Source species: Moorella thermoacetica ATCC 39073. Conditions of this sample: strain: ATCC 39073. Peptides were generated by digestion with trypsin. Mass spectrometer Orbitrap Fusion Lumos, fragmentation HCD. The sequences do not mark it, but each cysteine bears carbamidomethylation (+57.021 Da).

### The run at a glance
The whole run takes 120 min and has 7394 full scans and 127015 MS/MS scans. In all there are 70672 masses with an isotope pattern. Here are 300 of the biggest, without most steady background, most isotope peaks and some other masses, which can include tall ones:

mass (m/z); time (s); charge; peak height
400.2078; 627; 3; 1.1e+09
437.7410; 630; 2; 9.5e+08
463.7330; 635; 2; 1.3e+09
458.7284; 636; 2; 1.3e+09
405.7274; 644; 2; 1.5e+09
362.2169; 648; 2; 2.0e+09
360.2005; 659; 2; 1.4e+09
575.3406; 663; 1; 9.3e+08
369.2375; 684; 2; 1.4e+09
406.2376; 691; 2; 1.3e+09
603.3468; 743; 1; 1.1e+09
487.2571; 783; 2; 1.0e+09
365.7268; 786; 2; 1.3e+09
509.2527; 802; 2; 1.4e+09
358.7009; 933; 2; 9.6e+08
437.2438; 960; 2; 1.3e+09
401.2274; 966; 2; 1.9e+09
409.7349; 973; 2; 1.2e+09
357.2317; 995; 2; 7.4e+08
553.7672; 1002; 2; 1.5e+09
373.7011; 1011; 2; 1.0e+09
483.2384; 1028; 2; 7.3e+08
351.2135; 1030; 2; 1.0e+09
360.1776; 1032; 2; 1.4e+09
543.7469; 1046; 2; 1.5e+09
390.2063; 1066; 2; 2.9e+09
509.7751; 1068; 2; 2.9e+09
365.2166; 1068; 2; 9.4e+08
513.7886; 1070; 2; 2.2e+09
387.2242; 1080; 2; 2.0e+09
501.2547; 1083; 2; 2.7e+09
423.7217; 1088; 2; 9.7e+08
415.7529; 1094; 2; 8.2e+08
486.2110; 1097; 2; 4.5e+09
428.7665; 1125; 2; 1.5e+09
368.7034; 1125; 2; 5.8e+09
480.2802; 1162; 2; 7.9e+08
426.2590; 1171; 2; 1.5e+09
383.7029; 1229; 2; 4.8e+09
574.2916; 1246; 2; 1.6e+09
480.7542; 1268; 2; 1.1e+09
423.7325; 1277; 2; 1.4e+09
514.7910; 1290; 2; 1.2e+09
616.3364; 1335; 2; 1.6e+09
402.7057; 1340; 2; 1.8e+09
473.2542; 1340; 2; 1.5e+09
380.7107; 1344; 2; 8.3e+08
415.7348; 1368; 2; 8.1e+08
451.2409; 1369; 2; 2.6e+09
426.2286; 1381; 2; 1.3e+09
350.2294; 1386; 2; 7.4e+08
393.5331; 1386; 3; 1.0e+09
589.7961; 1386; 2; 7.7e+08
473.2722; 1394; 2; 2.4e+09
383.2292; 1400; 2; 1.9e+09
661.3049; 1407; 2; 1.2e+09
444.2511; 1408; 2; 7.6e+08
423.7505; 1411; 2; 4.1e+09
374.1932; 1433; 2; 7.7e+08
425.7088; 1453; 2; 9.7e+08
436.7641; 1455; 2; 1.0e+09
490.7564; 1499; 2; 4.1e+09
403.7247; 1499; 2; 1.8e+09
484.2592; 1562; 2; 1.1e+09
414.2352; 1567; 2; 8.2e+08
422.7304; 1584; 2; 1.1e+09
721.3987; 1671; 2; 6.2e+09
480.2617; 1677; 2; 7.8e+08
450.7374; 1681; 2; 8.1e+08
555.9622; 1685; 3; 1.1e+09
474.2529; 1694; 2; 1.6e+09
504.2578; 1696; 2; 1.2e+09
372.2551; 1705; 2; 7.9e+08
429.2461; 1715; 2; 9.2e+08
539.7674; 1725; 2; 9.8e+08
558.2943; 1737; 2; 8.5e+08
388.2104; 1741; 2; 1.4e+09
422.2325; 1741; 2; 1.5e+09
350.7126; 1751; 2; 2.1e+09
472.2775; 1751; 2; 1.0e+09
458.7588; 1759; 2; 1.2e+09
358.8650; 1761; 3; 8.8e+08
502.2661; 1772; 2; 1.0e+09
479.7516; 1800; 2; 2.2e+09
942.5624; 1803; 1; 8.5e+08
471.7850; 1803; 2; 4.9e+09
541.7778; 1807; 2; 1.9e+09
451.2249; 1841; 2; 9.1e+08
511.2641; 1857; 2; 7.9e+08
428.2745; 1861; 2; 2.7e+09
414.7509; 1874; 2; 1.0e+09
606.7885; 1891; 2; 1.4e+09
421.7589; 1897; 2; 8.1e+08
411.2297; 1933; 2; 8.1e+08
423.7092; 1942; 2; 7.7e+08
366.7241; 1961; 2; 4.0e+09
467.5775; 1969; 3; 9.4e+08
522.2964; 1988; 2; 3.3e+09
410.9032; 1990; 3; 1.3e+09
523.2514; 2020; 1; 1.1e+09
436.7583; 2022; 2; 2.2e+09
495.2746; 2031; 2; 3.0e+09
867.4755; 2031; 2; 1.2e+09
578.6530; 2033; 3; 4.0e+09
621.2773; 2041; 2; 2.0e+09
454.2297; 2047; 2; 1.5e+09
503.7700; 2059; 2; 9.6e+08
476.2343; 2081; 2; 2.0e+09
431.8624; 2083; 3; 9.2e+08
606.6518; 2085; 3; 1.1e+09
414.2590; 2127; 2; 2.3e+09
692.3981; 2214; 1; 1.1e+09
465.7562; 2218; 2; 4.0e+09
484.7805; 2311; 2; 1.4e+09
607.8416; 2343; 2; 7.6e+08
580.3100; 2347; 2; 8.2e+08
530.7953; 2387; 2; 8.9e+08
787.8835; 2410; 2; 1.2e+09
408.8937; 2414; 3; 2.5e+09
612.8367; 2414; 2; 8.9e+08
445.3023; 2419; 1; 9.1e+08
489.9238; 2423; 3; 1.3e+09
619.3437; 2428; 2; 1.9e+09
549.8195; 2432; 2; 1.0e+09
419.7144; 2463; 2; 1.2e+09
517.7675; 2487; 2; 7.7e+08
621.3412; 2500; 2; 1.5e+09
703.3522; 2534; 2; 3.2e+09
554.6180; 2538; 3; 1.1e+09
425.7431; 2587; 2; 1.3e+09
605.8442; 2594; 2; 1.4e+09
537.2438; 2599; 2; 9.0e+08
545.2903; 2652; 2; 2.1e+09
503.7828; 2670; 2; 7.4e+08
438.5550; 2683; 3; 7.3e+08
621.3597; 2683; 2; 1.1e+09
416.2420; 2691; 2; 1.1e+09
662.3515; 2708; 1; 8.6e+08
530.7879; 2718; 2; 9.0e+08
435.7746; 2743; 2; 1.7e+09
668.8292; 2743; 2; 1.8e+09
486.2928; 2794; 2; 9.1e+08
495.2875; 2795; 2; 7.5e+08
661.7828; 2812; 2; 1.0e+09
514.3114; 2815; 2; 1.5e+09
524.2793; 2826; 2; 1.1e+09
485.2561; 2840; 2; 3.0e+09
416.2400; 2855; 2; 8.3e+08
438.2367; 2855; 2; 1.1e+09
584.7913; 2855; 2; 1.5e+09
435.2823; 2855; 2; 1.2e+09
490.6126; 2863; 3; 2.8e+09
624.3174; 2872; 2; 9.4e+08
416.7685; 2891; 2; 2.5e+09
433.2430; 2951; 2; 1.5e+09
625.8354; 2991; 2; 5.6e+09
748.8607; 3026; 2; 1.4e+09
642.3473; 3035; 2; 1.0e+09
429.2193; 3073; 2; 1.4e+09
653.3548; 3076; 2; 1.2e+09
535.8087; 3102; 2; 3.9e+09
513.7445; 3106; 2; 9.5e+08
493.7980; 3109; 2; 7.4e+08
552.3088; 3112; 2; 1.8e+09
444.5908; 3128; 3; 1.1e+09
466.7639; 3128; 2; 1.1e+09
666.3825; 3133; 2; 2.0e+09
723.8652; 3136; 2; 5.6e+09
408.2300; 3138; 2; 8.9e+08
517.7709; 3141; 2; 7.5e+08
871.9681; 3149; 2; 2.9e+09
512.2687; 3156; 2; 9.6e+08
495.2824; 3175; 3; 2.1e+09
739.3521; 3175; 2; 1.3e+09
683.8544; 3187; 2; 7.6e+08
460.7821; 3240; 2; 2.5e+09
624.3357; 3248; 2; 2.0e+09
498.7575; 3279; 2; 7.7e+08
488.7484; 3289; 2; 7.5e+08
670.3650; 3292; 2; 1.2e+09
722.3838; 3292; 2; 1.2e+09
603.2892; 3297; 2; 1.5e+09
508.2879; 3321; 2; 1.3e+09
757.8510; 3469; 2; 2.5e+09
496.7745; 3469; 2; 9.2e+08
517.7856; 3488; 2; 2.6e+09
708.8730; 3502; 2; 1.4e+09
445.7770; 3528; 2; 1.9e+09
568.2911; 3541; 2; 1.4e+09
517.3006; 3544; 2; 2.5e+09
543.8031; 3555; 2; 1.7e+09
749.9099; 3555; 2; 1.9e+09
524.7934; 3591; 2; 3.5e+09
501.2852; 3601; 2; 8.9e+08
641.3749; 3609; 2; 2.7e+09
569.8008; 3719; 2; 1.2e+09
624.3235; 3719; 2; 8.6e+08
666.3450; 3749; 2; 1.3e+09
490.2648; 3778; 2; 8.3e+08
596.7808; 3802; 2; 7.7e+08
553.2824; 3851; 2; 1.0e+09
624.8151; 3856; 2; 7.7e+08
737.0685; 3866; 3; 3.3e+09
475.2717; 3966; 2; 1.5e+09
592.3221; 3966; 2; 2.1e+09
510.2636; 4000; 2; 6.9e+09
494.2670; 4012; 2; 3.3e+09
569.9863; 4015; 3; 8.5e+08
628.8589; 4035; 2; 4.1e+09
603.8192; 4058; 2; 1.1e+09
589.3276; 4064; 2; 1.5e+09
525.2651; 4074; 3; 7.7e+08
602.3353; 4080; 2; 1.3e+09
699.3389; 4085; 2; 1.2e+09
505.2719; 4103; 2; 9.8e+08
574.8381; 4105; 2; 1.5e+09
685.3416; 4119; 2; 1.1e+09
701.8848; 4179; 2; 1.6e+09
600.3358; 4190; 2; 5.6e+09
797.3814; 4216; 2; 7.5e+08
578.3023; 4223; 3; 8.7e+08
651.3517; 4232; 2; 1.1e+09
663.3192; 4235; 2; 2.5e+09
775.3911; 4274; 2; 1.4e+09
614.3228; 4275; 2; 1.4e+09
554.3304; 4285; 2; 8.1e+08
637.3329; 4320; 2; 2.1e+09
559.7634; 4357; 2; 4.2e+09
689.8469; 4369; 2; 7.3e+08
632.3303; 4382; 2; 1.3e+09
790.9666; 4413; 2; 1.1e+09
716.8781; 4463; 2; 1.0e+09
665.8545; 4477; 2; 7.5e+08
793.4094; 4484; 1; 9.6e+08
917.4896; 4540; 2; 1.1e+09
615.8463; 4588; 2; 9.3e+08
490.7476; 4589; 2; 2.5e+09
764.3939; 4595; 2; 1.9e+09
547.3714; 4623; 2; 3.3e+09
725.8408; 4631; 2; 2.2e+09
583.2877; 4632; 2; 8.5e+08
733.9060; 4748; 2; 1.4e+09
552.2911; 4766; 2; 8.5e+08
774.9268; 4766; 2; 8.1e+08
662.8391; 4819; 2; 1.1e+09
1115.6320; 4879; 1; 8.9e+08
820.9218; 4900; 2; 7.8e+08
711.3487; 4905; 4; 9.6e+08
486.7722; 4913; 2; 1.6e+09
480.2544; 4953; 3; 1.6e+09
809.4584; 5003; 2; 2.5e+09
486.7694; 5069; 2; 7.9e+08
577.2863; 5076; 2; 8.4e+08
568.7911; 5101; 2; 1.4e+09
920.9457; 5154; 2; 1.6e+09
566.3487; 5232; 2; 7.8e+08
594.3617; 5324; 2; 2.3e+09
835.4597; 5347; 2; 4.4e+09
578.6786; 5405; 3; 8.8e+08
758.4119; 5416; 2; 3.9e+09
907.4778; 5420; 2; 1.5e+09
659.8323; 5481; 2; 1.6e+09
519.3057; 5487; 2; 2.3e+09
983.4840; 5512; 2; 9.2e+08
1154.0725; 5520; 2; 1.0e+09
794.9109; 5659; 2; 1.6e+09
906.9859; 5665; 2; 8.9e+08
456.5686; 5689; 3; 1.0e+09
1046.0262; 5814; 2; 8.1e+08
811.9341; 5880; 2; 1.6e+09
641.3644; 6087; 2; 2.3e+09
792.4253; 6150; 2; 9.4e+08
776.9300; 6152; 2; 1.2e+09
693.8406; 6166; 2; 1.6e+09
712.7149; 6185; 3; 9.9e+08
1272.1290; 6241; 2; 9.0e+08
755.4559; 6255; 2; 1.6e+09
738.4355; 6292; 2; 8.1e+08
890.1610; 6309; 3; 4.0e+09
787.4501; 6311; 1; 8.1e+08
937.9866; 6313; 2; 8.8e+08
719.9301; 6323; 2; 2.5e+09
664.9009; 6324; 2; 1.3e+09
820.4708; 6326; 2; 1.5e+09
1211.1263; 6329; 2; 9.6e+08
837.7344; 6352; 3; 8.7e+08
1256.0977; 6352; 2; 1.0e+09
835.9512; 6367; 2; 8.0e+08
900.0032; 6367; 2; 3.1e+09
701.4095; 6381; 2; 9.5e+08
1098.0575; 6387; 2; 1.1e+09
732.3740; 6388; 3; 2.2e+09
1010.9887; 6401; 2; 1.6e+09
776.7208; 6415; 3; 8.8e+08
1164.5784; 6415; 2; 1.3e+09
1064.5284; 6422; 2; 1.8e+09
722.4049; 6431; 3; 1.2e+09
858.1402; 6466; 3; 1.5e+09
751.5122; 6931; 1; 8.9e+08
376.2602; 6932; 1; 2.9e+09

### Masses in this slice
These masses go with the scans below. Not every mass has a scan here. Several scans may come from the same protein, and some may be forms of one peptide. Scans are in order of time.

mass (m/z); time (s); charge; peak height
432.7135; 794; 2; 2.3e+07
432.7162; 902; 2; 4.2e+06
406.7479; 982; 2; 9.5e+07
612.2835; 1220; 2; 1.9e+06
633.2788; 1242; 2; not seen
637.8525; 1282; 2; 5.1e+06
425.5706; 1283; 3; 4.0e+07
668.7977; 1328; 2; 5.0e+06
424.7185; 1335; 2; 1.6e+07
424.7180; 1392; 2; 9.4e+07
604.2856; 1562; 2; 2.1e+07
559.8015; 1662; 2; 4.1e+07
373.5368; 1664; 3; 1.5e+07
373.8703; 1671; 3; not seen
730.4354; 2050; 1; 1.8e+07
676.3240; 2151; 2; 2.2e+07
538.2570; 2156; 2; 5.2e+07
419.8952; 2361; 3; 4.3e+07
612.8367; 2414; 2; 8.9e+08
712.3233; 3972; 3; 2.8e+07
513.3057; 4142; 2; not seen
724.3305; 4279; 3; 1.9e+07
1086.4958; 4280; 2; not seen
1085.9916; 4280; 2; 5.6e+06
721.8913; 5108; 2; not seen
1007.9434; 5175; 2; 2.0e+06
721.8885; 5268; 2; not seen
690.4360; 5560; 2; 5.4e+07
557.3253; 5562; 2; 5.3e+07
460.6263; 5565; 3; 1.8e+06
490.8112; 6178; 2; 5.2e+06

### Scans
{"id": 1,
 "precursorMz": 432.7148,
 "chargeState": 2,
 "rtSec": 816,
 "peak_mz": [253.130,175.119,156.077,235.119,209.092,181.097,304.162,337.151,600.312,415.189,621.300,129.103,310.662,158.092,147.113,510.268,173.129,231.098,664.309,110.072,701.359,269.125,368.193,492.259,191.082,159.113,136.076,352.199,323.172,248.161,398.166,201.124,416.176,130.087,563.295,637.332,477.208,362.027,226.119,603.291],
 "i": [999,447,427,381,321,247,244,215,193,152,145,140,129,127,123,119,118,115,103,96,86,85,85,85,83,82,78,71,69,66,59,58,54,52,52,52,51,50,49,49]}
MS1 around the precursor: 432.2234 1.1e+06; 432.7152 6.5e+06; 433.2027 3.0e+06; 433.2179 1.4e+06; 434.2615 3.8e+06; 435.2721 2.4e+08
Identified fragments:
175.119 y1 +R
492.259 y4 +GLM(+15.99)
664.309 y6 +GD
201.124 b2 +VT
158.092 y1-17
600.312 y6-64
701.359 y7-64
173.129 a2
Match: VTGDGLM(+15.99)R (medium); else YTAPGAER (very low)
Protein: Phosphoribosylformylglycinamidine synthase subunit PurL (purL, Q2RGU5), if the peptide is right

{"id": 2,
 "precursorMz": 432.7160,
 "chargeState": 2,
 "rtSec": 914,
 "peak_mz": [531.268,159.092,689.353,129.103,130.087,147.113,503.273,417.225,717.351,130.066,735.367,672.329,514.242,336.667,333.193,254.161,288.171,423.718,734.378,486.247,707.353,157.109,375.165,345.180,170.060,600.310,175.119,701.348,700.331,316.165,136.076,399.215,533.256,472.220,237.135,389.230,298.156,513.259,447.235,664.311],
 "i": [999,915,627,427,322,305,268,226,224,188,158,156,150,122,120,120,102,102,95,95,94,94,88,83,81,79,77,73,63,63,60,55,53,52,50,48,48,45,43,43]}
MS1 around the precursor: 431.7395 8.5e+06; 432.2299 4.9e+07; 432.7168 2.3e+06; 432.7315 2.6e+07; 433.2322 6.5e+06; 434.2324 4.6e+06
Identified fragments:
175.119 y1 +R
664.311 y6
157.109 y1-18
417.225 y3-18
600.310 y6-64
423.718 p-18(2+)
Match: VTGDGLM(+15.99)R (fairly high)
Protein: Phosphoribosylformylglycinamidine synthase subunit PurL (purL, Q2RGU5)

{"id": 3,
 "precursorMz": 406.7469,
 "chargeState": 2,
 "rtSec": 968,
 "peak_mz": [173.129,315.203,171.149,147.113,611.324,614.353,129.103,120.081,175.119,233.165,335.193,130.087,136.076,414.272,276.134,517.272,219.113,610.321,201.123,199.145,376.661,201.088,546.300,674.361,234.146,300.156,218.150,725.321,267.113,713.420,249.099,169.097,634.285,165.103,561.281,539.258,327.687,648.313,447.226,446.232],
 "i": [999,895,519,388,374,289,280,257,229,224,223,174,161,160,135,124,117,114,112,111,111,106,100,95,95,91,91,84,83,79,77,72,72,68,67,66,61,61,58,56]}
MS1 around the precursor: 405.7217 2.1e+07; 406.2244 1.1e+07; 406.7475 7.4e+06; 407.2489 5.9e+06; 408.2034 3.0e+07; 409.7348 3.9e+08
Identified fragments:
147.113 y1 +K
218.150 y2 +A
315.203 y3 +P
414.272 y4 +V
614.353 y6 +AE
713.420 y7 +V
199.145 b2 +VV
129.103 y1-18
130.087 y1-17
201.123 y2-17
171.149 a2
300.156 int(VAE)
Match: VVAEVPAK (high)
Protein: Phosphoribosylformylglycinamidine synthase subunit PurL (purL, Q2RGU5)

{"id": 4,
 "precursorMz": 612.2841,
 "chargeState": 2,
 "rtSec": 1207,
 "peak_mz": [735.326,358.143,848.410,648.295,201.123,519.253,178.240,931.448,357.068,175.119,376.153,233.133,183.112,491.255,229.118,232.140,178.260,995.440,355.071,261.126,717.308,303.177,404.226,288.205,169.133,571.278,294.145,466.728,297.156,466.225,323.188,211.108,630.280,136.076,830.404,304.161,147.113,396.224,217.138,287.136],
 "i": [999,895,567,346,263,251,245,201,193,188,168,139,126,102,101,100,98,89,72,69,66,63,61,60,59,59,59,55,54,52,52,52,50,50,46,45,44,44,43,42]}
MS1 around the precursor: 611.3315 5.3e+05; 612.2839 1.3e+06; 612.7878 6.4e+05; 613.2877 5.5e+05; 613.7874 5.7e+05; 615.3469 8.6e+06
Identified fragments:
175.119 y1 +R
304.161 y2 +E
519.253 y4 +SQ
648.295 y5 +E
735.326 y6 +S
848.410 y7 +L
995.440 y8 +M(+15.99)
229.118 b2 +EV
376.153 b3 +M(+15.99)
287.136 y2-17
630.280 y5-18
717.308 y6-18
830.404 y7-18
931.448 y8-64
211.108 b2-18
358.143 b3-18
201.123 a2
233.133 int(M(+15.99)L-28)
261.126 int(M(+15.99)L)
Match: EVM(+15.99)LSESQER (high)
Protein: Phosphoribosylformylglycinamidine synthase subunit PurL (purL, Q2RGU5)

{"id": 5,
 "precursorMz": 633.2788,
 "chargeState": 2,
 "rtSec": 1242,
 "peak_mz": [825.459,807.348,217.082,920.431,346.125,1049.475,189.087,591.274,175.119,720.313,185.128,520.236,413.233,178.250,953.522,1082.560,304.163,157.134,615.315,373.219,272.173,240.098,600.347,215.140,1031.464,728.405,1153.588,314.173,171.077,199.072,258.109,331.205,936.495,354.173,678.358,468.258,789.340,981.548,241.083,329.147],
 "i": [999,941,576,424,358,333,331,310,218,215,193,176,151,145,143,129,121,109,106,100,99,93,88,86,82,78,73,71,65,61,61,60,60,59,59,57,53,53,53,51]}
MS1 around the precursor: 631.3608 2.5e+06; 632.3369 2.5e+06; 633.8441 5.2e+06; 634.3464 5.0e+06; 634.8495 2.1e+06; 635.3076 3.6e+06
Identified fragments:
175.119 y1 +R
304.163 y2 +E
520.236 y4 +SE
591.274 y5 +A
720.313 y6 +E
807.348 y7 +S
920.431 y8 +L
1049.475 y9 +E
217.082 b2 +SE
346.125 b3 +E
789.340 y7-18
1031.464 y9-18
199.072 b2-18
189.087 a2
Match: SEELSEASEER (high)
Protein: Phosphoribosylformylglycinamidine synthase subunit PurL (purL, Q2RGU5)

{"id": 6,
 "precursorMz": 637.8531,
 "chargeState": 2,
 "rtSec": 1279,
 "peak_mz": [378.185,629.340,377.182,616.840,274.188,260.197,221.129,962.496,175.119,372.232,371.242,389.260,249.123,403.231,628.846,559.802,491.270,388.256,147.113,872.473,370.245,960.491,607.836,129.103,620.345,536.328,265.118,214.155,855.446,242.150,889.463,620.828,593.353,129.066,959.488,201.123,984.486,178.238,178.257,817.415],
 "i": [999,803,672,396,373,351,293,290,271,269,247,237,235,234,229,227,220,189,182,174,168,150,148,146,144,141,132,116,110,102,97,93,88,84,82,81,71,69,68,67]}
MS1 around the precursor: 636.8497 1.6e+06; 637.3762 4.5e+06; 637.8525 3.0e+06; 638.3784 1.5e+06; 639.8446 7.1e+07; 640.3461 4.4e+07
Identified fragments:
175.119 y1 +R
274.188 y2 +V
403.231 y3 +E
962.496 y8
559.802 y9(2+) +R
872.473 b7
855.446 b7-17
984.486 b8-17
628.846 p-18(2+)
629.340 p-17(2+)
Match: RRPAYLDEVR (high)
Protein: Phosphoribosylformylglycinamidine synthase subunit PurL (purL, Q2RGU5)

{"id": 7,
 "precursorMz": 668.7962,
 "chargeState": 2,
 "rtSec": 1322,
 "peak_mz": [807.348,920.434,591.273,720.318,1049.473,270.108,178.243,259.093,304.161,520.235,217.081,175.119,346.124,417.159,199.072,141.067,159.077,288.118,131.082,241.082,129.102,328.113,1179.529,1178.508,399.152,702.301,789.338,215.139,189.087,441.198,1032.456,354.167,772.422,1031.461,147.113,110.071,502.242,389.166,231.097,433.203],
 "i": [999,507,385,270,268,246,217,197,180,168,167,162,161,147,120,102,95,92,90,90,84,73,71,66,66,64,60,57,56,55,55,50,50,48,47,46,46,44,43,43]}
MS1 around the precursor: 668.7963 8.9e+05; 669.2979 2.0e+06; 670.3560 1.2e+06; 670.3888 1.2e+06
Relative to scan 5, the neutral mass is about 71.03 Da heavier. Shared peaks include scan 5's y1, y2, y4, y5, y6, y7, y8 and y9. Shifted by that mass: that scan's b2 to 288.118 (b3 here), b3 to 417.159 (b4 here).
Identified fragments:
175.119 y1 +R
304.161 y2 +E
433.203 y3 +E
520.235 y4 +S
591.273 y5 +A
720.318 y6 +E
807.348 y7 +S
920.434 y8 +L
1049.473 y9 +E
1178.508 y10 +E
159.077 b2 +AS
288.118 b3 +E
417.159 b4 +E
702.301 y6-18
789.338 y7-18
1031.461 y9-18
1032.456 y9-17
141.067 b2-18
270.108 b3-18
399.152 b4-18
131.082 a2
389.166 a4
189.087 int(SE-28)
199.072 int(SE-18)
217.081 int(SE)
231.097 int(EE-28)
241.082 int(EE-18)
259.093 int(EE)
328.113 int(SEE-18)
346.124 int(SEE)
Match: ASEELSEASEER (high)
Protein: Phosphoribosylformylglycinamidine synthase subunit PurL (purL, Q2RGU5)

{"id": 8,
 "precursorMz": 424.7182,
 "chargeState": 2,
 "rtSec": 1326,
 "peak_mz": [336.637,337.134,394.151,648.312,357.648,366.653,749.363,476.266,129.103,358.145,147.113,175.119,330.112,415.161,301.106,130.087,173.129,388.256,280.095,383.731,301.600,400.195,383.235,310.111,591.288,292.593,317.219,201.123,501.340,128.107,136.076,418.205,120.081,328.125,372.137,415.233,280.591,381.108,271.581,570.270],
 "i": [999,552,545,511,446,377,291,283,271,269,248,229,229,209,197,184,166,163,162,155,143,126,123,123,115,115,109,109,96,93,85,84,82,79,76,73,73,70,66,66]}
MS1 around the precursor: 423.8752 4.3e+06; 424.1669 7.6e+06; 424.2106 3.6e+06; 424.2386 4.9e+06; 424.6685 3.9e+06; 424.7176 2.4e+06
Identified fragments:
175.119 y1 +R
476.266 y4 +GLM
591.288 y5 +D
648.312 y6 +G
749.363 y7 +T
201.123 b2 +VT
173.129 a2
Match: VTGDGLMR (high)
Protein: Phosphoribosylformylglycinamidine synthase subunit PurL (purL, Q2RGU5)

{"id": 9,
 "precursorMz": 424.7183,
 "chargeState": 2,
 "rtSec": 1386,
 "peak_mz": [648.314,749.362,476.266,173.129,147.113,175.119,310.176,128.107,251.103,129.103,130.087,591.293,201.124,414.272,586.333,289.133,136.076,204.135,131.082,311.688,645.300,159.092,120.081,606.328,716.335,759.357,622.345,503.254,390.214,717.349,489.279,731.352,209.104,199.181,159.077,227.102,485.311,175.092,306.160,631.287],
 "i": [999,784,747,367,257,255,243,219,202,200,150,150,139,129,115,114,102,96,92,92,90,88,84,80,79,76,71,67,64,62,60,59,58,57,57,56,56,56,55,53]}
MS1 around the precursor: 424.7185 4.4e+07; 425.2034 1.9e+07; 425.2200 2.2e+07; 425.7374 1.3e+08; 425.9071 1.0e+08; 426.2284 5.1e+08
Same precursor as scan 8. Shared peaks include that scan's b2, y1, y4, y5, y6 and y7.
Identified fragments:
175.119 y1 +R
306.160 y2 +M
476.266 y4 +GL
591.293 y5 +D
648.314 y6 +G
749.362 y7 +T
201.124 b2 +VT
289.133 y2-17
631.287 y6-17
731.352 y7-18
173.129 a2
131.082 int(TG-28)
159.077 int(TG)
Match: VTGDGLMR (high)
Protein: Phosphoribosylformylglycinamidine synthase subunit PurL (purL, Q2RGU5)

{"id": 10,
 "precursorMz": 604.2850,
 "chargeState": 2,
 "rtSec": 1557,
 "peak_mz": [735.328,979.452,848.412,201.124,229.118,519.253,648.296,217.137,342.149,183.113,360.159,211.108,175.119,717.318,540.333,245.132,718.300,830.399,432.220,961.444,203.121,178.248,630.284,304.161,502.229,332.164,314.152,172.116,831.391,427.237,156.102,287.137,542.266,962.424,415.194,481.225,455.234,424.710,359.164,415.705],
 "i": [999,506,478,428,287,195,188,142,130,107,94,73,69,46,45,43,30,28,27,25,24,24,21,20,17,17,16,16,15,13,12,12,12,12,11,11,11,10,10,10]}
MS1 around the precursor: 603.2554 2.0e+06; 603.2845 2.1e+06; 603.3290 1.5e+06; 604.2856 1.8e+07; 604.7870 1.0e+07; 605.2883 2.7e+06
Compared with scan 4, this peptide measures about 16.00 Da lighter. The peaks in common include scan 4's b2, y1, y2, y4, y5, y6 and y7. Shifted by that mass: that scan's b3 to 360.159, y8 to 979.452.
Identified fragments:
175.119 y1 +R
304.161 y2 +E
432.220 y3 +Q
519.253 y4 +S
648.296 y5 +E
735.328 y6 +S
848.412 y7 +L
424.710 y7(2+)
979.452 y8 +M
229.118 b2 +EV
360.159 b3 +M
287.137 y2-17
415.194 y3-17
502.229 y4-17
630.284 y5-18
717.318 y6-18
718.300 y6-17
359.164 y6-18(2+)
830.399 y7-18
831.391 y7-17
415.705 y7-18(2+)
961.444 y8-18
962.424 y8-17
481.225 y8-18(2+)
211.108 b2-18
342.149 b3-18
455.234 b4-18
542.266 b5-18
201.124 a2
332.164 a3
217.137 int(ML-28)
245.132 int(ML)
Match: EVMLSESQER (high)
Protein: Phosphoribosylformylglycinamidine synthase subunit PurL (purL, Q2RGU5)

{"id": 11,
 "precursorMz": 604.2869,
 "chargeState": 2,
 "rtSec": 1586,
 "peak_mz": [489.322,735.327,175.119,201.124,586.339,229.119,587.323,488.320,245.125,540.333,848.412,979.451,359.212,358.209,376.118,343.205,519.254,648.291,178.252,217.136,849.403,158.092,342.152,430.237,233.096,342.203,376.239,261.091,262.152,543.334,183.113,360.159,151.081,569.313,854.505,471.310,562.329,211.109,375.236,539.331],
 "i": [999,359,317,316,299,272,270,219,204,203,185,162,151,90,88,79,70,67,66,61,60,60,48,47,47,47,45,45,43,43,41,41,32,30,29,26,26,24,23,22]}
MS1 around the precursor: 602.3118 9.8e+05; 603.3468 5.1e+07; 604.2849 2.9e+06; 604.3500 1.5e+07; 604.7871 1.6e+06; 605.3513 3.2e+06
The same precursor as scan 10 and at about the same time. The peaks in common include scan 10's b2, b3, y1, y4, y5, y6, y7 and y8.
Identified fragments:
175.119 y1 +R
519.254 y4 +SQE
648.291 y5 +E
735.327 y6 +S
848.412 y7 +L
979.451 y8 +M
229.119 b2 +EV
360.159 b3 +M
158.092 y1-17
211.109 b2-18
342.152 b3-18
201.124 a2
Match: EVMLSESQER (high)
Protein: Phosphoribosylformylglycinamidine synthase subunit PurL (purL, Q2RGU5)

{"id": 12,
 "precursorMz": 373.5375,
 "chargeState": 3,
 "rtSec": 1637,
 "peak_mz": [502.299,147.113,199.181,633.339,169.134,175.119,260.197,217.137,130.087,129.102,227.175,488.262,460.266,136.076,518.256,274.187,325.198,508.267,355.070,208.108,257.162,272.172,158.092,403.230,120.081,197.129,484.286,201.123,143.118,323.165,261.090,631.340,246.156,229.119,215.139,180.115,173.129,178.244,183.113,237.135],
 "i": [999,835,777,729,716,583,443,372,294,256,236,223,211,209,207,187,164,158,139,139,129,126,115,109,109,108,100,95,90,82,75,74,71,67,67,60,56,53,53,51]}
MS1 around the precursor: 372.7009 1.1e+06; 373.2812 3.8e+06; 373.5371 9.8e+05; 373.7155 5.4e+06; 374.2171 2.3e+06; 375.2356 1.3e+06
Compared with scan 6, the neutral mass is about 156.10 Da lighter. The peaks in common include that scan's y1, y2 and y3.
Identified fragments:
175.119 y1 +R
274.187 y2 +V
403.230 y3 +E
518.256 y4 +D
631.340 y5 +L
325.198 b3 +RPA
488.262 b4 +Y
158.092 y1-17
257.162 y2-17
237.135 b2-17
460.266 a4
136.076 Imm-Y
Match: RPAYLDEVR (high)
Protein: Phosphoribosylformylglycinamidine synthase subunit PurL (purL, Q2RGU5)

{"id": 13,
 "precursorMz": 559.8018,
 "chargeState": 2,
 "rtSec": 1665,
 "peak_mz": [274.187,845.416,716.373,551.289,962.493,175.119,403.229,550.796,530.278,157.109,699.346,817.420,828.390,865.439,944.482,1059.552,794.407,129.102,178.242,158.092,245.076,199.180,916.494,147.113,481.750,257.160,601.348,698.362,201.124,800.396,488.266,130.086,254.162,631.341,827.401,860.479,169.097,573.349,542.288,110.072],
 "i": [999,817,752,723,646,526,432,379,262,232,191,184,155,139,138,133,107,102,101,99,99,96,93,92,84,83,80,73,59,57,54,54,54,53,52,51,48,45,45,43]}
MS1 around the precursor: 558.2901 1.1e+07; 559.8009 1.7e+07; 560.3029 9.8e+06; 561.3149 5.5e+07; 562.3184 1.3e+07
The same neutral mass as scan 12, at another charge and at about the same time. Shared peaks include that scan's b4, y1, y2, y3 and y5.
Identified fragments:
175.119 y1 +R
274.187 y2 +V
403.229 y3 +E
631.341 y5 +LD
794.407 y6 +Y
865.439 y7 +A
962.493 y8 +P
481.750 y8(2+)
254.162 b2 +RP
488.266 b4 +AY
601.348 b5 +L
716.373 b6 +D
845.416 b7 +E
944.482 b8 +V
157.109 y1-18
158.092 y1-17
257.160 y2-17
698.362 b6-18
699.346 b6-17
827.401 b7-18
828.390 b7-17
573.349 a5
817.420 a7
916.494 a8
550.796 p-18(2+)
551.289 p-17(2+)
169.097 int(PA)
245.076 int(DE)
Match: RPAYLDEVR (high)
Protein: Phosphoribosylformylglycinamidine synthase subunit PurL (purL, Q2RGU5)

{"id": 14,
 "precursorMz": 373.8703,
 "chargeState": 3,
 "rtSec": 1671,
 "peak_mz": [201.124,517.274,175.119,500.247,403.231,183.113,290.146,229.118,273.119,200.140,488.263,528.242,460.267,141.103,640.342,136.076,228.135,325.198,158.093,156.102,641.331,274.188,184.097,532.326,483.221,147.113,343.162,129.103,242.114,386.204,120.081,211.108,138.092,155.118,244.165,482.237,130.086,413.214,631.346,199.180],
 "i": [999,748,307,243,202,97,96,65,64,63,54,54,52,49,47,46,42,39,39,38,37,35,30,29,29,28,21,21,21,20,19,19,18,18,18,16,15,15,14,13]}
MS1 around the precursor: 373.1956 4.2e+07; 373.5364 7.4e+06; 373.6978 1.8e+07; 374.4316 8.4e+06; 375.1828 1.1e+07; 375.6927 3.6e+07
Identified fragments:
175.119 y1 +R
274.188 y2 +V
403.231 y3 +E
631.346 y5 +LD
325.198 b3 +RPA
488.263 b4 +Y
158.093 y1-17
386.204 y3-17
500.247 y4-18
460.267 a4
136.076 Imm-Y
Match: RPAYLDEVR with an M+1 precursor (high)
Protein: Phosphoribosylformylglycinamidine synthase subunit PurL (purL, Q2RGU5)

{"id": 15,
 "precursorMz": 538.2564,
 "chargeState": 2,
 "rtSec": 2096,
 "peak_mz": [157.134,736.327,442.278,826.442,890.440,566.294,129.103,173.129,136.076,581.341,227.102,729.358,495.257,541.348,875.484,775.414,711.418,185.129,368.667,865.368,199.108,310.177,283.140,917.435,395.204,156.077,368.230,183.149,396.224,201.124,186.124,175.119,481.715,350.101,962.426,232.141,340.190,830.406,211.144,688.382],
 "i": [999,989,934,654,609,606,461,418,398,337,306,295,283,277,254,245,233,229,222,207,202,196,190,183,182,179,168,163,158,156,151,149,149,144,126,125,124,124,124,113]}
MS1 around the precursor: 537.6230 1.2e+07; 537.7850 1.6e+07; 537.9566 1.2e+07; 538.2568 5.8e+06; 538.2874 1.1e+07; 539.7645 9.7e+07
Identified fragments:
175.119 y1 +R
232.141 y2 +G
395.204 y3 +Y
736.327 y6 +PED
368.667 y6(2+)
865.368 y7 +E
962.426 y8 +P
481.715 y8(2+)
211.144 b2 +LP
340.190 b3 +E
183.149 a2
136.076 Imm-Y
Match: LPEPEDYGR (high)
Protein: Phosphoribosylformylglycinamidine synthase subunit PurL (purL, Q2RGU5)
Apparently also in the isolation window: AIDSM(+15.99)VPIGR, 2+, precursor 537.78. Ions: b2 185.129, y4 442.278, y5 541.348, y6 688.382, y7 775.414, y8 890.440

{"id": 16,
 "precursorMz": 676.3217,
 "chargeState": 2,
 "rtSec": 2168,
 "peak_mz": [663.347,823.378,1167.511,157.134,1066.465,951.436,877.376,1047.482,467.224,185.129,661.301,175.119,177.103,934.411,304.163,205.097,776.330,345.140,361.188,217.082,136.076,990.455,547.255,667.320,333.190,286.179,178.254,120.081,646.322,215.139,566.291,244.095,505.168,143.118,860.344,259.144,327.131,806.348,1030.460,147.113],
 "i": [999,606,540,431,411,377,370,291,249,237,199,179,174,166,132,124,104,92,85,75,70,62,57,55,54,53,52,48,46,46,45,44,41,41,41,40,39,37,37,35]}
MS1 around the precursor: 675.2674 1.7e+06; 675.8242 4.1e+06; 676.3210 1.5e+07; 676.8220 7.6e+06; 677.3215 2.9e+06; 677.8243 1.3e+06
Identified fragments:
175.119 y1 +R
304.163 y2 +E
467.224 y3 +Y
566.291 y4 +V
663.347 y5 +P
823.378 y6 +C
951.436 y7 +Q
1066.465 y8 +D
1167.511 y9 +T
185.129 b2 +AL
286.179 b3 +T
646.322 y5-17
806.348 y6-17
934.411 y7-17
1030.460 b9-18
157.134 a2
667.320 p-18(2+)
215.139 int(LT)
217.082 int(TD)
244.095 int(DQ)
327.131 int(TDQ-18)
345.140 int(TDQ)
505.168 int(TDQC)
136.076 Imm-Y
Match: ALTDQCPVYER (high)
Protein: Phosphoribosylformylglycinamidine synthase subunit PurL (purL, Q2RGU5)
Apparently also in the isolation window: GFVGITDNGNNSR, 2+, precursor 675.82. Ions: b2 205.097, b4 361.188, y5 547.255, y6 661.301, y7 776.330, y8 877.376, y9 990.455, y10 1047.482

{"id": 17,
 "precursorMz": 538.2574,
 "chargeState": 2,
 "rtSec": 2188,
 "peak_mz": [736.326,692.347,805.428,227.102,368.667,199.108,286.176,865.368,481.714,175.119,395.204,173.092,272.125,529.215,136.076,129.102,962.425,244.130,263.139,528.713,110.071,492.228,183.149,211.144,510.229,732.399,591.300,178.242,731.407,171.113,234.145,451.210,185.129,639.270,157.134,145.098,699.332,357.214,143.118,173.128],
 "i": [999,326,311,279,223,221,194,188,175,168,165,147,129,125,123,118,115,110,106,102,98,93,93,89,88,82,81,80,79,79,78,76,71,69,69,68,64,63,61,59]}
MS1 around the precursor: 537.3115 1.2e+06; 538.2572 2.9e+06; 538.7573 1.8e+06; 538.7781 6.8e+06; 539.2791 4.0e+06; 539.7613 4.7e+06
The same precursor as scan 15, but 2 min later. The peaks in common include that scan's b2, y1, y3, y6, y6(2+), y7, y8 and y8(2+).
Identified fragments:
175.119 y1 +R
395.204 y3 +YG
510.229 y4 +D
639.270 y5 +E
736.326 y6 +P
368.667 y6(2+)
865.368 y7 +E
962.425 y8 +P
481.714 y8(2+)
211.144 b2 +LP
183.149 a2
199.108 int(PE-28)
227.102 int(PE)
136.076 Imm-Y
Match: LPEPEDYGR (high)
Protein: Phosphoribosylformylglycinamidine synthase subunit PurL (purL, Q2RGU5)

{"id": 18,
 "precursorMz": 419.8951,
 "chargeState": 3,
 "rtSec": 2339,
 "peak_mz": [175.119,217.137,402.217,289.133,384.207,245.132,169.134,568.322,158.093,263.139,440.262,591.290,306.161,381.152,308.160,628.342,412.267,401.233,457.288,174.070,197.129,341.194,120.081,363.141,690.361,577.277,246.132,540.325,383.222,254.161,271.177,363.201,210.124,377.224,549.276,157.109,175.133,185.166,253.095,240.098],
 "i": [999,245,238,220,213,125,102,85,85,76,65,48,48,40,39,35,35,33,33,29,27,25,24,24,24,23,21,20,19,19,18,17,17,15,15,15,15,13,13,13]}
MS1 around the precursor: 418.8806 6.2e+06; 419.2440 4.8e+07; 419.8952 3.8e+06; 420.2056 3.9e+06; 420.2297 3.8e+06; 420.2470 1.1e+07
Identified fragments:
175.119 y1 +R
210.124 y3(2+) +PF
591.290 y5 +GD
690.361 y6 +V
254.161 b2 +RP
341.194 b3 +S
440.262 b4 +V
568.322 b5 +Q
157.109 y1-18
158.093 y1-17
401.233 y3-18
402.217 y3-17
412.267 a4
540.325 a5
120.081 Imm-F
Match: RPSVQVGDPFR (high)
Protein: Phosphoribosylformylglycinamidine synthase subunit PurL (purL, Q2RGU5)

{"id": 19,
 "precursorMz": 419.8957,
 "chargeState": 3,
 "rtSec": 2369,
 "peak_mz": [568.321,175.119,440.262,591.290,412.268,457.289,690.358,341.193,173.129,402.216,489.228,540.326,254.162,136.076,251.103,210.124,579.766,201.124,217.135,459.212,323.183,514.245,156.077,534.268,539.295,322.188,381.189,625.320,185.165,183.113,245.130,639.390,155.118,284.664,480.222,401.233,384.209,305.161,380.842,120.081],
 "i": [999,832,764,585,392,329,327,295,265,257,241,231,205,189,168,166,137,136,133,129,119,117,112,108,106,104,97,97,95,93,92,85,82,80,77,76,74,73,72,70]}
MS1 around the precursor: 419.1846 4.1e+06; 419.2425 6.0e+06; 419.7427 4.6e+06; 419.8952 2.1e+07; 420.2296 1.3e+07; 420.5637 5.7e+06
Same precursor as scan 18. Shared peaks include scan 18's b2, b3, b4, b5, y1, y3(2+), y5 and y6.
Identified fragments:
175.119 y1 +R
322.188 y2 +F
210.124 y3(2+) +P
534.268 y4 +D
591.290 y5 +G
690.358 y6 +V
254.162 b2 +RP
341.193 b3 +S
440.262 b4 +V
568.321 b5 +Q
284.664 b5(2+)
305.161 y2-17
401.233 y3-18
402.216 y3-17
323.183 b3-18
412.268 a4
540.326 a5
217.135 int(PF-28)
245.130 int(PF)
120.081 Imm-F
Match: RPSVQVGDPFR (high)
Protein: Phosphoribosylformylglycinamidine synthase subunit PurL (purL, Q2RGU5)

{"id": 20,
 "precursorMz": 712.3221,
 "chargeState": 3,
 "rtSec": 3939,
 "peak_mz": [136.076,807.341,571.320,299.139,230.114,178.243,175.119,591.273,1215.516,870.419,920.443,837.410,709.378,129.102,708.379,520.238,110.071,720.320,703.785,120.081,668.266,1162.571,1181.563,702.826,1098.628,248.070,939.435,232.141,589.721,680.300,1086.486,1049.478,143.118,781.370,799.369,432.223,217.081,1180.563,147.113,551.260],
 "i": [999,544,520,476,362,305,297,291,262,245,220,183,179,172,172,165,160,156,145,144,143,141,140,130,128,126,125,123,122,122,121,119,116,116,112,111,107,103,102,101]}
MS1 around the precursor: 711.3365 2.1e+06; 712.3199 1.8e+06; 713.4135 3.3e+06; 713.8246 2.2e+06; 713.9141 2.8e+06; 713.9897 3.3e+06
Against scan 7, this peptide measures about 798.37 Da heavier. Shared peaks include that scan's y1, y4, y5, y6, y7, y8 and y9. Shifted by that mass: that scan's b3 to 1086.486 (b11 here), b4 to 1215.516 (b12 here).
Identified fragments:
175.119 y1 +R
520.238 y4 +SEE
591.273 y5 +A
720.320 y6 +E
807.341 y7 +S
920.443 y8 +L
1049.478 y9 +E
551.260 b6
799.369 b8 +TF
870.419 b9 +A
1086.486 b11 +SE
1215.516 b12 +E
781.370 b8-18
939.435 b10-18
230.114 int(GAT)
110.071 Imm-H
120.081 Imm-F
Match: DGIHGATFASEELSEASEER (high)
Protein: Phosphoribosylformylglycinamidine synthase subunit PurL (purL, Q2RGU5)

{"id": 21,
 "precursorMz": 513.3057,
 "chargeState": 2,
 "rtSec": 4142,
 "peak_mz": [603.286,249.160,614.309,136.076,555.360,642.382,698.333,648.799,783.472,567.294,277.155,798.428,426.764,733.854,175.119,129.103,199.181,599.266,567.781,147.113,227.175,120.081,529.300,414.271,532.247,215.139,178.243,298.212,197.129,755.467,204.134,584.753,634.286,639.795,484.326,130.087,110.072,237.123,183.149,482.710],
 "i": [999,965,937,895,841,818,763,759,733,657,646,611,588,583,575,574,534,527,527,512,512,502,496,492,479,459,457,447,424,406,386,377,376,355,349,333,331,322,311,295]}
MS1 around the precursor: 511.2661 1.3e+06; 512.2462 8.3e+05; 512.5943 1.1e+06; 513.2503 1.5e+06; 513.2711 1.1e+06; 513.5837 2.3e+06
Identified fragments:
175.119 y1 +R
484.326 y4 +LVP
555.360 y5 +A
783.472 y7 +DI
215.139 a2
Match: EIDIALVPR (medium)
Protein: Phosphoribosylformylglycinamidine synthase subunit PurL (purL, Q2RGU5), if the peptide is right

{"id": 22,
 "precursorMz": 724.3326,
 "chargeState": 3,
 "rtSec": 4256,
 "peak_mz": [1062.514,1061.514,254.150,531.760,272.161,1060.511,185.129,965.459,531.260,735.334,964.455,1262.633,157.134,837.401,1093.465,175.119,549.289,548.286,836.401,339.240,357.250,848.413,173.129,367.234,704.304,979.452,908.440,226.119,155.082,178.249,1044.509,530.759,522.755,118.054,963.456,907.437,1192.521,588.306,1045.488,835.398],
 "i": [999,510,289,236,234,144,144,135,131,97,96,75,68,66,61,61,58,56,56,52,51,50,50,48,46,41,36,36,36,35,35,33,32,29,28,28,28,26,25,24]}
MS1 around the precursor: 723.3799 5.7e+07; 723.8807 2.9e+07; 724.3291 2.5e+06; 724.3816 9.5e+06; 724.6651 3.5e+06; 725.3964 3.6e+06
Compared with scan 11, the neutral mass is about 963.42 Da heavier. Recurring here: scan 11's y1, y6, y7 and y8. Shifted by that mass: that scan's b2 to 1192.521 (b10 here).
Identified fragments:
175.119 y1 +R
735.334 y6
848.413 y7 +L
979.452 y8 +M
704.304 b6
1093.465 b9 +PYE
1192.521 b10 +V
1060.511 y9-18
530.759 y9-18(2+)
Match: REEGMTPYEVMLSESQER (fairly high)
Protein: Phosphoribosylformylglycinamidine synthase subunit PurL (purL, Q2RGU5)
Apparently also in the isolation window: IASLPGATADMLER, 2+, precursor 722.88. Ions: b2 185.129, b3 272.161, y4 548.286, y7 835.398, y9 963.456

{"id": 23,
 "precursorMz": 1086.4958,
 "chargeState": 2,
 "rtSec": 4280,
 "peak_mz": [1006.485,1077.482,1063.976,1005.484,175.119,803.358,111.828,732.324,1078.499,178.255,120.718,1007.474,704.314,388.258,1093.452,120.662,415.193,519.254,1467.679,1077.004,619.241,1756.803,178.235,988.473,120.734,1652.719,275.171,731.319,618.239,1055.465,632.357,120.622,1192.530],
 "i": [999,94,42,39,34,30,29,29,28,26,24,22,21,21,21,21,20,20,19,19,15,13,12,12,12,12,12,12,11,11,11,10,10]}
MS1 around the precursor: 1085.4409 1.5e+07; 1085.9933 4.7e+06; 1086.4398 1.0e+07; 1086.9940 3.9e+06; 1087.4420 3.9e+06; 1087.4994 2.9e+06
Identified fragments:
175.119 y1 +R
519.254 y4 +SQE
1078.499 y9
1467.679 y12 +PYE
1756.803 y15 +GMT
415.193 b3 +REE
704.314 b6 +GMT
1093.452 b9 +PYE
1192.530 b10 +V
1652.719 b14
1077.004 p-18(2+)
1077.482 p-17(2+)
Match: REEGMTPYEVMLSESQER with an M+1 precursor (fairly high)
Protein: Phosphoribosylformylglycinamidine synthase subunit PurL (purL, Q2RGU5)

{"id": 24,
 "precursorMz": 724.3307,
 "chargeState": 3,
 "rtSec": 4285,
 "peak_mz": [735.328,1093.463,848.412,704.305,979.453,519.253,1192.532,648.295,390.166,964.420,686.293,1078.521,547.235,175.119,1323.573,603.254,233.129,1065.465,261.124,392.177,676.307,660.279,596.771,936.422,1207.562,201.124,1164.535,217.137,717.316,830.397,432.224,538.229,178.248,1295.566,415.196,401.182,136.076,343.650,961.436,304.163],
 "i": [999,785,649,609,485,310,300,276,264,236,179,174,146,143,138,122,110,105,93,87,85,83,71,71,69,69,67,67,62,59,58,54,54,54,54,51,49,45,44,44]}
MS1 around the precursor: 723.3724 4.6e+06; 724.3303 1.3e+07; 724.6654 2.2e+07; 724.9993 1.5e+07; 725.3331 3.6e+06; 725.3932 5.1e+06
Same precursor as scan 22 and at about the same time. Recurring here: scan 22's b6, b9, b10, y1, y6, y7 and y8.
Identified fragments:
175.119 y1 +R
304.163 y2 +E
432.224 y3 +Q
519.253 y4 +S
648.295 y5 +E
735.328 y6 +S
848.412 y7 +L
979.453 y8 +M
1078.521 y9 +V
1207.562 y10 +E
415.196 b3 +REE
603.254 b5 +GM
704.305 b6 +T
401.182 b7(2+) +P
964.420 b8 +Y
1093.463 b9 +E
547.235 b9(2+)
1192.532 b10 +V
596.771 b10(2+)
1323.573 b11 +M
717.316 y6-18
830.397 y7-18
961.436 y8-18
686.293 b6-18
343.650 b6-18(2+)
392.177 b7-18(2+)
538.229 b9-18(2+)
676.307 a6
936.422 a8
1065.465 a9
1164.535 a10
201.124 int(LS)
233.129 int(PY-28)
261.124 int(PY)
390.166 int(PYE)
136.076 Imm-Y
Match: REEGMTPYEVMLSESQER (high)
Protein: Phosphoribosylformylglycinamidine synthase subunit PurL (purL, Q2RGU5)

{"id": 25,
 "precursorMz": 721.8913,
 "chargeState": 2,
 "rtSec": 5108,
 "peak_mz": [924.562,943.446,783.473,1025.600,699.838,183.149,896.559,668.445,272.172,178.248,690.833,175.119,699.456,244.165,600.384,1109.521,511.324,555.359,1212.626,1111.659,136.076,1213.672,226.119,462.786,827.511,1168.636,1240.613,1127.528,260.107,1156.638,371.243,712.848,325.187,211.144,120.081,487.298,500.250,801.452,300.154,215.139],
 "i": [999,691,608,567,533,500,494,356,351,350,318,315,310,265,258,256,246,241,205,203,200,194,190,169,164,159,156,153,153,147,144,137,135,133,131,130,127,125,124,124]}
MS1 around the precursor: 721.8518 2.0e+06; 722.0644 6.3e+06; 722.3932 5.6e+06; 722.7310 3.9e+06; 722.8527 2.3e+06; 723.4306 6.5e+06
Identified fragments:
175.119 y1 +R
272.172 y2 +P
371.243 y3 +V
555.359 y5 +AL
668.445 y6 +I
783.473 y7 +D
896.559 y8 +I
1025.600 y9 +E
1156.638 y10 +M
1213.672 y11 +G
300.154 int(DIA)
Match: AGTGMEIDIALVPR (high)
Protein: Phosphoribosylformylglycinamidine synthase subunit PurL (purL, Q2RGU5)
Apparently also in the isolation window: IRDDLNTDPSLPQVIAQIR, 3+, precursor 722.06. Ions: y4 487.298, b4 500.250, y5 600.384, y6 699.456, y7 827.511, y8 924.562, b8 943.446, b10 1127.528, b11 1240.613

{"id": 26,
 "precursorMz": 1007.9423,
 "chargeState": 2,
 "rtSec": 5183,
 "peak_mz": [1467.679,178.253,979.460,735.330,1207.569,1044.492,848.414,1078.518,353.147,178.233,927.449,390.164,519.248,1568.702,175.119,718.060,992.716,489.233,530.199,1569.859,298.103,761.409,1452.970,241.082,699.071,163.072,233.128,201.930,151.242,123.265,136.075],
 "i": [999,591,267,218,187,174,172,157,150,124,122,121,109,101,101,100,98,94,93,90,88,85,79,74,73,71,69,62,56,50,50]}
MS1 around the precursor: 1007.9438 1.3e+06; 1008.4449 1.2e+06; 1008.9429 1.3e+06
Compared with scan 24, this peptide measures about 156.10 Da lighter. Recurring here: scan 24's y1, y4, y6, y7, y8, y9 and y10.
Identified fragments:
175.119 y1 +R
519.248 y4 +SQE
735.330 y6 +SE
848.414 y7 +L
979.460 y8 +M
1078.518 y9 +V
1207.569 y10 +E
1467.679 y12 +PY
1568.702 y13 +T
241.082 b2-18
298.103 b3-18
530.199 b5-18
390.164 int(PYE)
489.233 int(PYEV)
136.075 Imm-Y
Match: EEGMTPYEVMLSESQER (high)
Protein: Phosphoribosylformylglycinamidine synthase subunit PurL (purL, Q2RGU5)

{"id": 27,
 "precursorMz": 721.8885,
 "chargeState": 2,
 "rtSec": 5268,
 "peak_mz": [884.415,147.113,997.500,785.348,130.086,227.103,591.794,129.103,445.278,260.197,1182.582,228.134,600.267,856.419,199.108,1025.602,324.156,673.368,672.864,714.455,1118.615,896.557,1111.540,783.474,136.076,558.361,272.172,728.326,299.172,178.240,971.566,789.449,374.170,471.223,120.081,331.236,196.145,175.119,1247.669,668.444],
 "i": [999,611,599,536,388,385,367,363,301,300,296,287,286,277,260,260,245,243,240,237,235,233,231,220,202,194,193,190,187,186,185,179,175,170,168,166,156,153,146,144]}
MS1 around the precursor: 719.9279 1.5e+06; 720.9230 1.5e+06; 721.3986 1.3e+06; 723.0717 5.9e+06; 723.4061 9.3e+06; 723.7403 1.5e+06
The same precursor as scan 25, but 3 min later. Shared peaks include that scan's y1, y2, y6, y7, y8 and y9.
Identified fragments:
175.119 y1 +R
272.172 y2 +P
668.444 y6
783.474 y7 +D
896.557 y8 +I
1025.602 y9 +E
Match: AGTGMEIDIALVPR (fairly high)
Protein: Phosphoribosylformylglycinamidine synthase subunit PurL (purL, Q2RGU5)

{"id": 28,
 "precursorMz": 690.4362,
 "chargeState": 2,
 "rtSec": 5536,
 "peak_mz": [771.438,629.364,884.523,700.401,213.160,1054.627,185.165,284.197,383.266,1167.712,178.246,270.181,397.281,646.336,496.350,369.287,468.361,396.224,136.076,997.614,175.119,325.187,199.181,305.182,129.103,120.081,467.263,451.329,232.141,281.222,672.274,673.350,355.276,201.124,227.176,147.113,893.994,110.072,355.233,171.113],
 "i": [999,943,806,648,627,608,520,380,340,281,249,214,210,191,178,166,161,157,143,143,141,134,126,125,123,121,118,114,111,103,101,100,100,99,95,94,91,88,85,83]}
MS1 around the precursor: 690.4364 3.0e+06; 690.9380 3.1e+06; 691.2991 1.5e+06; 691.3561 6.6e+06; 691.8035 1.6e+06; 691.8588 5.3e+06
Identified fragments:
147.113 y1 +K
305.182 y3 +AS
629.364 y6 +PNL
700.401 y7 +A
771.438 y8 +A
884.523 y9 +L
997.614 y10 +L
1054.627 y11 +G
1167.712 y12 +L
213.160 b2 +VL
383.266 b4 +LG
496.350 b5 +L
129.103 y1-18
185.165 a2
171.113 int(LG)
199.181 int(LL-28)
227.176 int(LL)
284.197 int(LLG)
325.187 int(PNL)
355.233 int(GLLA)
396.224 int(APNL)
397.281 int(LLGL)
Match: VLLGLLAAPNLASK (high)
Protein: Phosphoribosylformylglycinamidine synthase subunit PurL (purL, Q2RGU5)

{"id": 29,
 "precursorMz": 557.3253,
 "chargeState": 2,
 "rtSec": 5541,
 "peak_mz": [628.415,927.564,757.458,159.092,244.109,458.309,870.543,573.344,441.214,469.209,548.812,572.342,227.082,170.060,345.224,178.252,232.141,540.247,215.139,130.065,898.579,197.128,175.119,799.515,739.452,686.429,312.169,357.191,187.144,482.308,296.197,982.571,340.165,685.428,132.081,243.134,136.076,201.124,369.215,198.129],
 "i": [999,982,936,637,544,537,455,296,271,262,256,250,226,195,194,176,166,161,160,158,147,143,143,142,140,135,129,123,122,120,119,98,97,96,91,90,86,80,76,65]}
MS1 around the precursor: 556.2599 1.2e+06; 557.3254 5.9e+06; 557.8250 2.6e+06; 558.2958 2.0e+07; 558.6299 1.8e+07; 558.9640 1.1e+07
Identified fragments:
175.119 y1 +R
232.141 y2 +G
345.224 y3 +I
458.309 y4 +I
628.415 y6 +AV
757.458 y7 +E
870.543 y8 +L
927.564 y9 +G
244.109 b2 +WG
357.191 b3 +L
739.452 y7-18
548.812 p-17(2+)
215.139 int(LE-28)
243.134 int(LE)
159.092 Imm-W
Match: WGLEAVIIGR (high)
Protein: Phosphoribosylformylglycinamidine synthase subunit PurL (purL, Q2RGU5)

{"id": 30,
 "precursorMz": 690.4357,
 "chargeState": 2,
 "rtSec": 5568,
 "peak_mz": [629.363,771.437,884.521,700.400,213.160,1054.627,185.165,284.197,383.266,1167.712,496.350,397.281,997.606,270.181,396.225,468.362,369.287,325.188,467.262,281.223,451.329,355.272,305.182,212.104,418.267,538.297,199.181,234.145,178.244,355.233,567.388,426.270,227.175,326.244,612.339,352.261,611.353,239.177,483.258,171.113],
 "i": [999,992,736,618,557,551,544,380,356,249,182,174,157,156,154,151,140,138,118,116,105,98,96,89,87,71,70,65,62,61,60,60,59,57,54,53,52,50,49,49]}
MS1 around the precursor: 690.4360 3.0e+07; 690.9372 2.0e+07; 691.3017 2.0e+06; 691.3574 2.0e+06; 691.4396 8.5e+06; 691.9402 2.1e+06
Same precursor as scan 28. The peaks in common include scan 28's y3, y6, y7, y8, y9, y10, y11 and y12.
Identified fragments:
234.145 y2 +SK
305.182 y3 +A
418.267 y4 +L
629.363 y6 +PN
700.400 y7 +A
771.437 y8 +A
884.521 y9 +L
997.606 y10 +L
1054.627 y11 +G
1167.712 y12 +L
213.160 b2 +VL
326.244 b3 +L
383.266 b4 +G
496.350 b5 +L
611.353 y6-18
612.339 y6-17
185.165 a2
355.272 a4
171.113 int(LG)
199.181 int(LL-28)
212.104 int(PN)
227.175 int(LL)
284.197 int(LLG)
325.188 int(PNL)
355.233 int(GLLA)
396.225 int(APNL)
397.281 int(LLGL)
483.258 int(PNLAS)
Match: VLLGLLAAPNLASK (high)
Protein: Phosphoribosylformylglycinamidine synthase subunit PurL (purL, Q2RGU5)

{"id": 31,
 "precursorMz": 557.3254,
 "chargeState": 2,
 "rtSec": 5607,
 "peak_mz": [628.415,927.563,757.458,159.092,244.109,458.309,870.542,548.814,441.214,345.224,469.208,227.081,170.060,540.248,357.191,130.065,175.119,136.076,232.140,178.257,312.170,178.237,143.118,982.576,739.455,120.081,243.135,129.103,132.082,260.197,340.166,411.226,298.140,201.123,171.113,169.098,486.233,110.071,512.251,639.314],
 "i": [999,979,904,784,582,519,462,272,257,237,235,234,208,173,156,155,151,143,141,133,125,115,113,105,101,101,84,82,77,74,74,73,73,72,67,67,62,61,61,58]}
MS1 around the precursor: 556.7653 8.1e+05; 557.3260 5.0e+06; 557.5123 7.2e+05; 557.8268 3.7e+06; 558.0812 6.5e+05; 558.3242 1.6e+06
The same precursor as scan 29. The peaks in common include that scan's y1, y2, y3, y4, y6, y7, y8 and y9.
Identified fragments:
175.119 y1 +R
232.140 y2 +G
345.224 y3 +I
458.309 y4 +I
628.415 y6 +AV
757.458 y7 +E
870.542 y8 +L
927.563 y9 +G
244.109 b2 +WG
357.191 b3 +L
486.233 b4 +E
548.814 p-17(2+)
143.118 int(GL-28)
171.113 int(GL)
243.135 int(LE)
159.092 Imm-W
Match: WGLEAVIIGR (high)
Protein: Phosphoribosylformylglycinamidine synthase subunit PurL (purL, Q2RGU5)

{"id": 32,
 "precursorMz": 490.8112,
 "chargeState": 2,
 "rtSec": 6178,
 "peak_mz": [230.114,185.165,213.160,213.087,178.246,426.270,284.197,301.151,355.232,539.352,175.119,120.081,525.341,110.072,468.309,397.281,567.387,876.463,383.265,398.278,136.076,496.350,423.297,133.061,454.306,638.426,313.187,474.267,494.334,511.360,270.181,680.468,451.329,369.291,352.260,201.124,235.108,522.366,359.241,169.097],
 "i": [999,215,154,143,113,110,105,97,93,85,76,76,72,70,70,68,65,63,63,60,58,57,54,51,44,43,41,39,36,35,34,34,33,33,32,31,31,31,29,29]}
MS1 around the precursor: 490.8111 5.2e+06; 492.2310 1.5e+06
Relative to scan 30, the neutral mass is about 399.25 Da lighter. Recurring here: scan 30's b2, b4 and b5. Shifted by that mass: scan 30's y6 to 230.114 (y2 here), y7 to 301.151 (y3 here).
Identified fragments:
133.061 y1 +N
230.114 y2 +P
301.151 y3 +A
213.160 b2 +VL
383.265 b4 +LG
496.350 b5 +L
680.468 b7 +LA
213.087 y2-17
185.165 a2
169.097 int(AP)
284.197 int(LLG)
355.232 int(GLLA)
397.281 int(LLGL)
Match: VLLGLLAAPN (high)
Protein: Phosphoribosylformylglycinamidine synthase subunit PurL (purL, Q2RGU5)

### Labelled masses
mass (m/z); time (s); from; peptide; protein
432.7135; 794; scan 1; VTGDGLM(+15.99)R (uncertain); purL, if the peptide is right
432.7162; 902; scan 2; VTGDGLM(+15.99)R; purL
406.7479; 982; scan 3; VVAEVPAK; purL
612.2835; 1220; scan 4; EVM(+15.99)LSESQER; purL
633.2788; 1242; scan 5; SEELSEASEER; purL
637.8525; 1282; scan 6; RRPAYLDEVR; purL
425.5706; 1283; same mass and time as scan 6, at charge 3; RRPAYLDEVR; purL
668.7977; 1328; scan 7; ASEELSEASEER; purL
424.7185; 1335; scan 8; VTGDGLMR; purL
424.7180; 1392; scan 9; VTGDGLMR; purL
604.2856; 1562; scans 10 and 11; EVMLSESQER; purL
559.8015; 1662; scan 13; RPAYLDEVR; purL
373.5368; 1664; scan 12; RPAYLDEVR; purL
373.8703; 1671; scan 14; RPAYLDEVR with an M+1 precursor; purL
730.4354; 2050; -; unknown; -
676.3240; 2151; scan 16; ALTDQCPVYER; purL
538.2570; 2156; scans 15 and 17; LPEPEDYGR; purL
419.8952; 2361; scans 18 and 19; RPSVQVGDPFR; purL
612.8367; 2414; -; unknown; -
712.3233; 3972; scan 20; DGIHGATFASEELSEASEER; purL
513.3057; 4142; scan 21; EIDIALVPR (uncertain); purL, if the peptide is right
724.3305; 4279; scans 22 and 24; REEGMTPYEVMLSESQER; purL
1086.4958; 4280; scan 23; REEGMTPYEVMLSESQER with an M+1 precursor; purL
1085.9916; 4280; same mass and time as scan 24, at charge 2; REEGMTPYEVMLSESQER; purL
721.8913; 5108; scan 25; AGTGMEIDIALVPR; purL
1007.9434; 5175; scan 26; EEGMTPYEVMLSESQER; purL
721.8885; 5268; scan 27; AGTGMEIDIALVPR; purL
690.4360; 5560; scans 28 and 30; VLLGLLAAPNLASK; purL
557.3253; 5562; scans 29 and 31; WGLEAVIIGR; purL
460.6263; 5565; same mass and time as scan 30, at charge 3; VLLGLLAAPNLASK; purL
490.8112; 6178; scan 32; VLLGLLAAPN; purL

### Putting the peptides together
- Scans 2, 3, 4, 5, 6, 7, 8, 9, 10, 11, 12, 13, 14, 15, 16, 17, 18, 19, 20, 22, 23, 24, 25, 26, 27, 28, 29, 30, 31 and 32: 17 peptides of Phosphoribosylformylglycinamidine synthase subunit PurL (purL, Q2RGU5). These scans cover residues 209-239, 278-309, 329-346, 353-371, 374-383 and 390-412 of its 733 residues. Scans 1 and 21 may belong here too.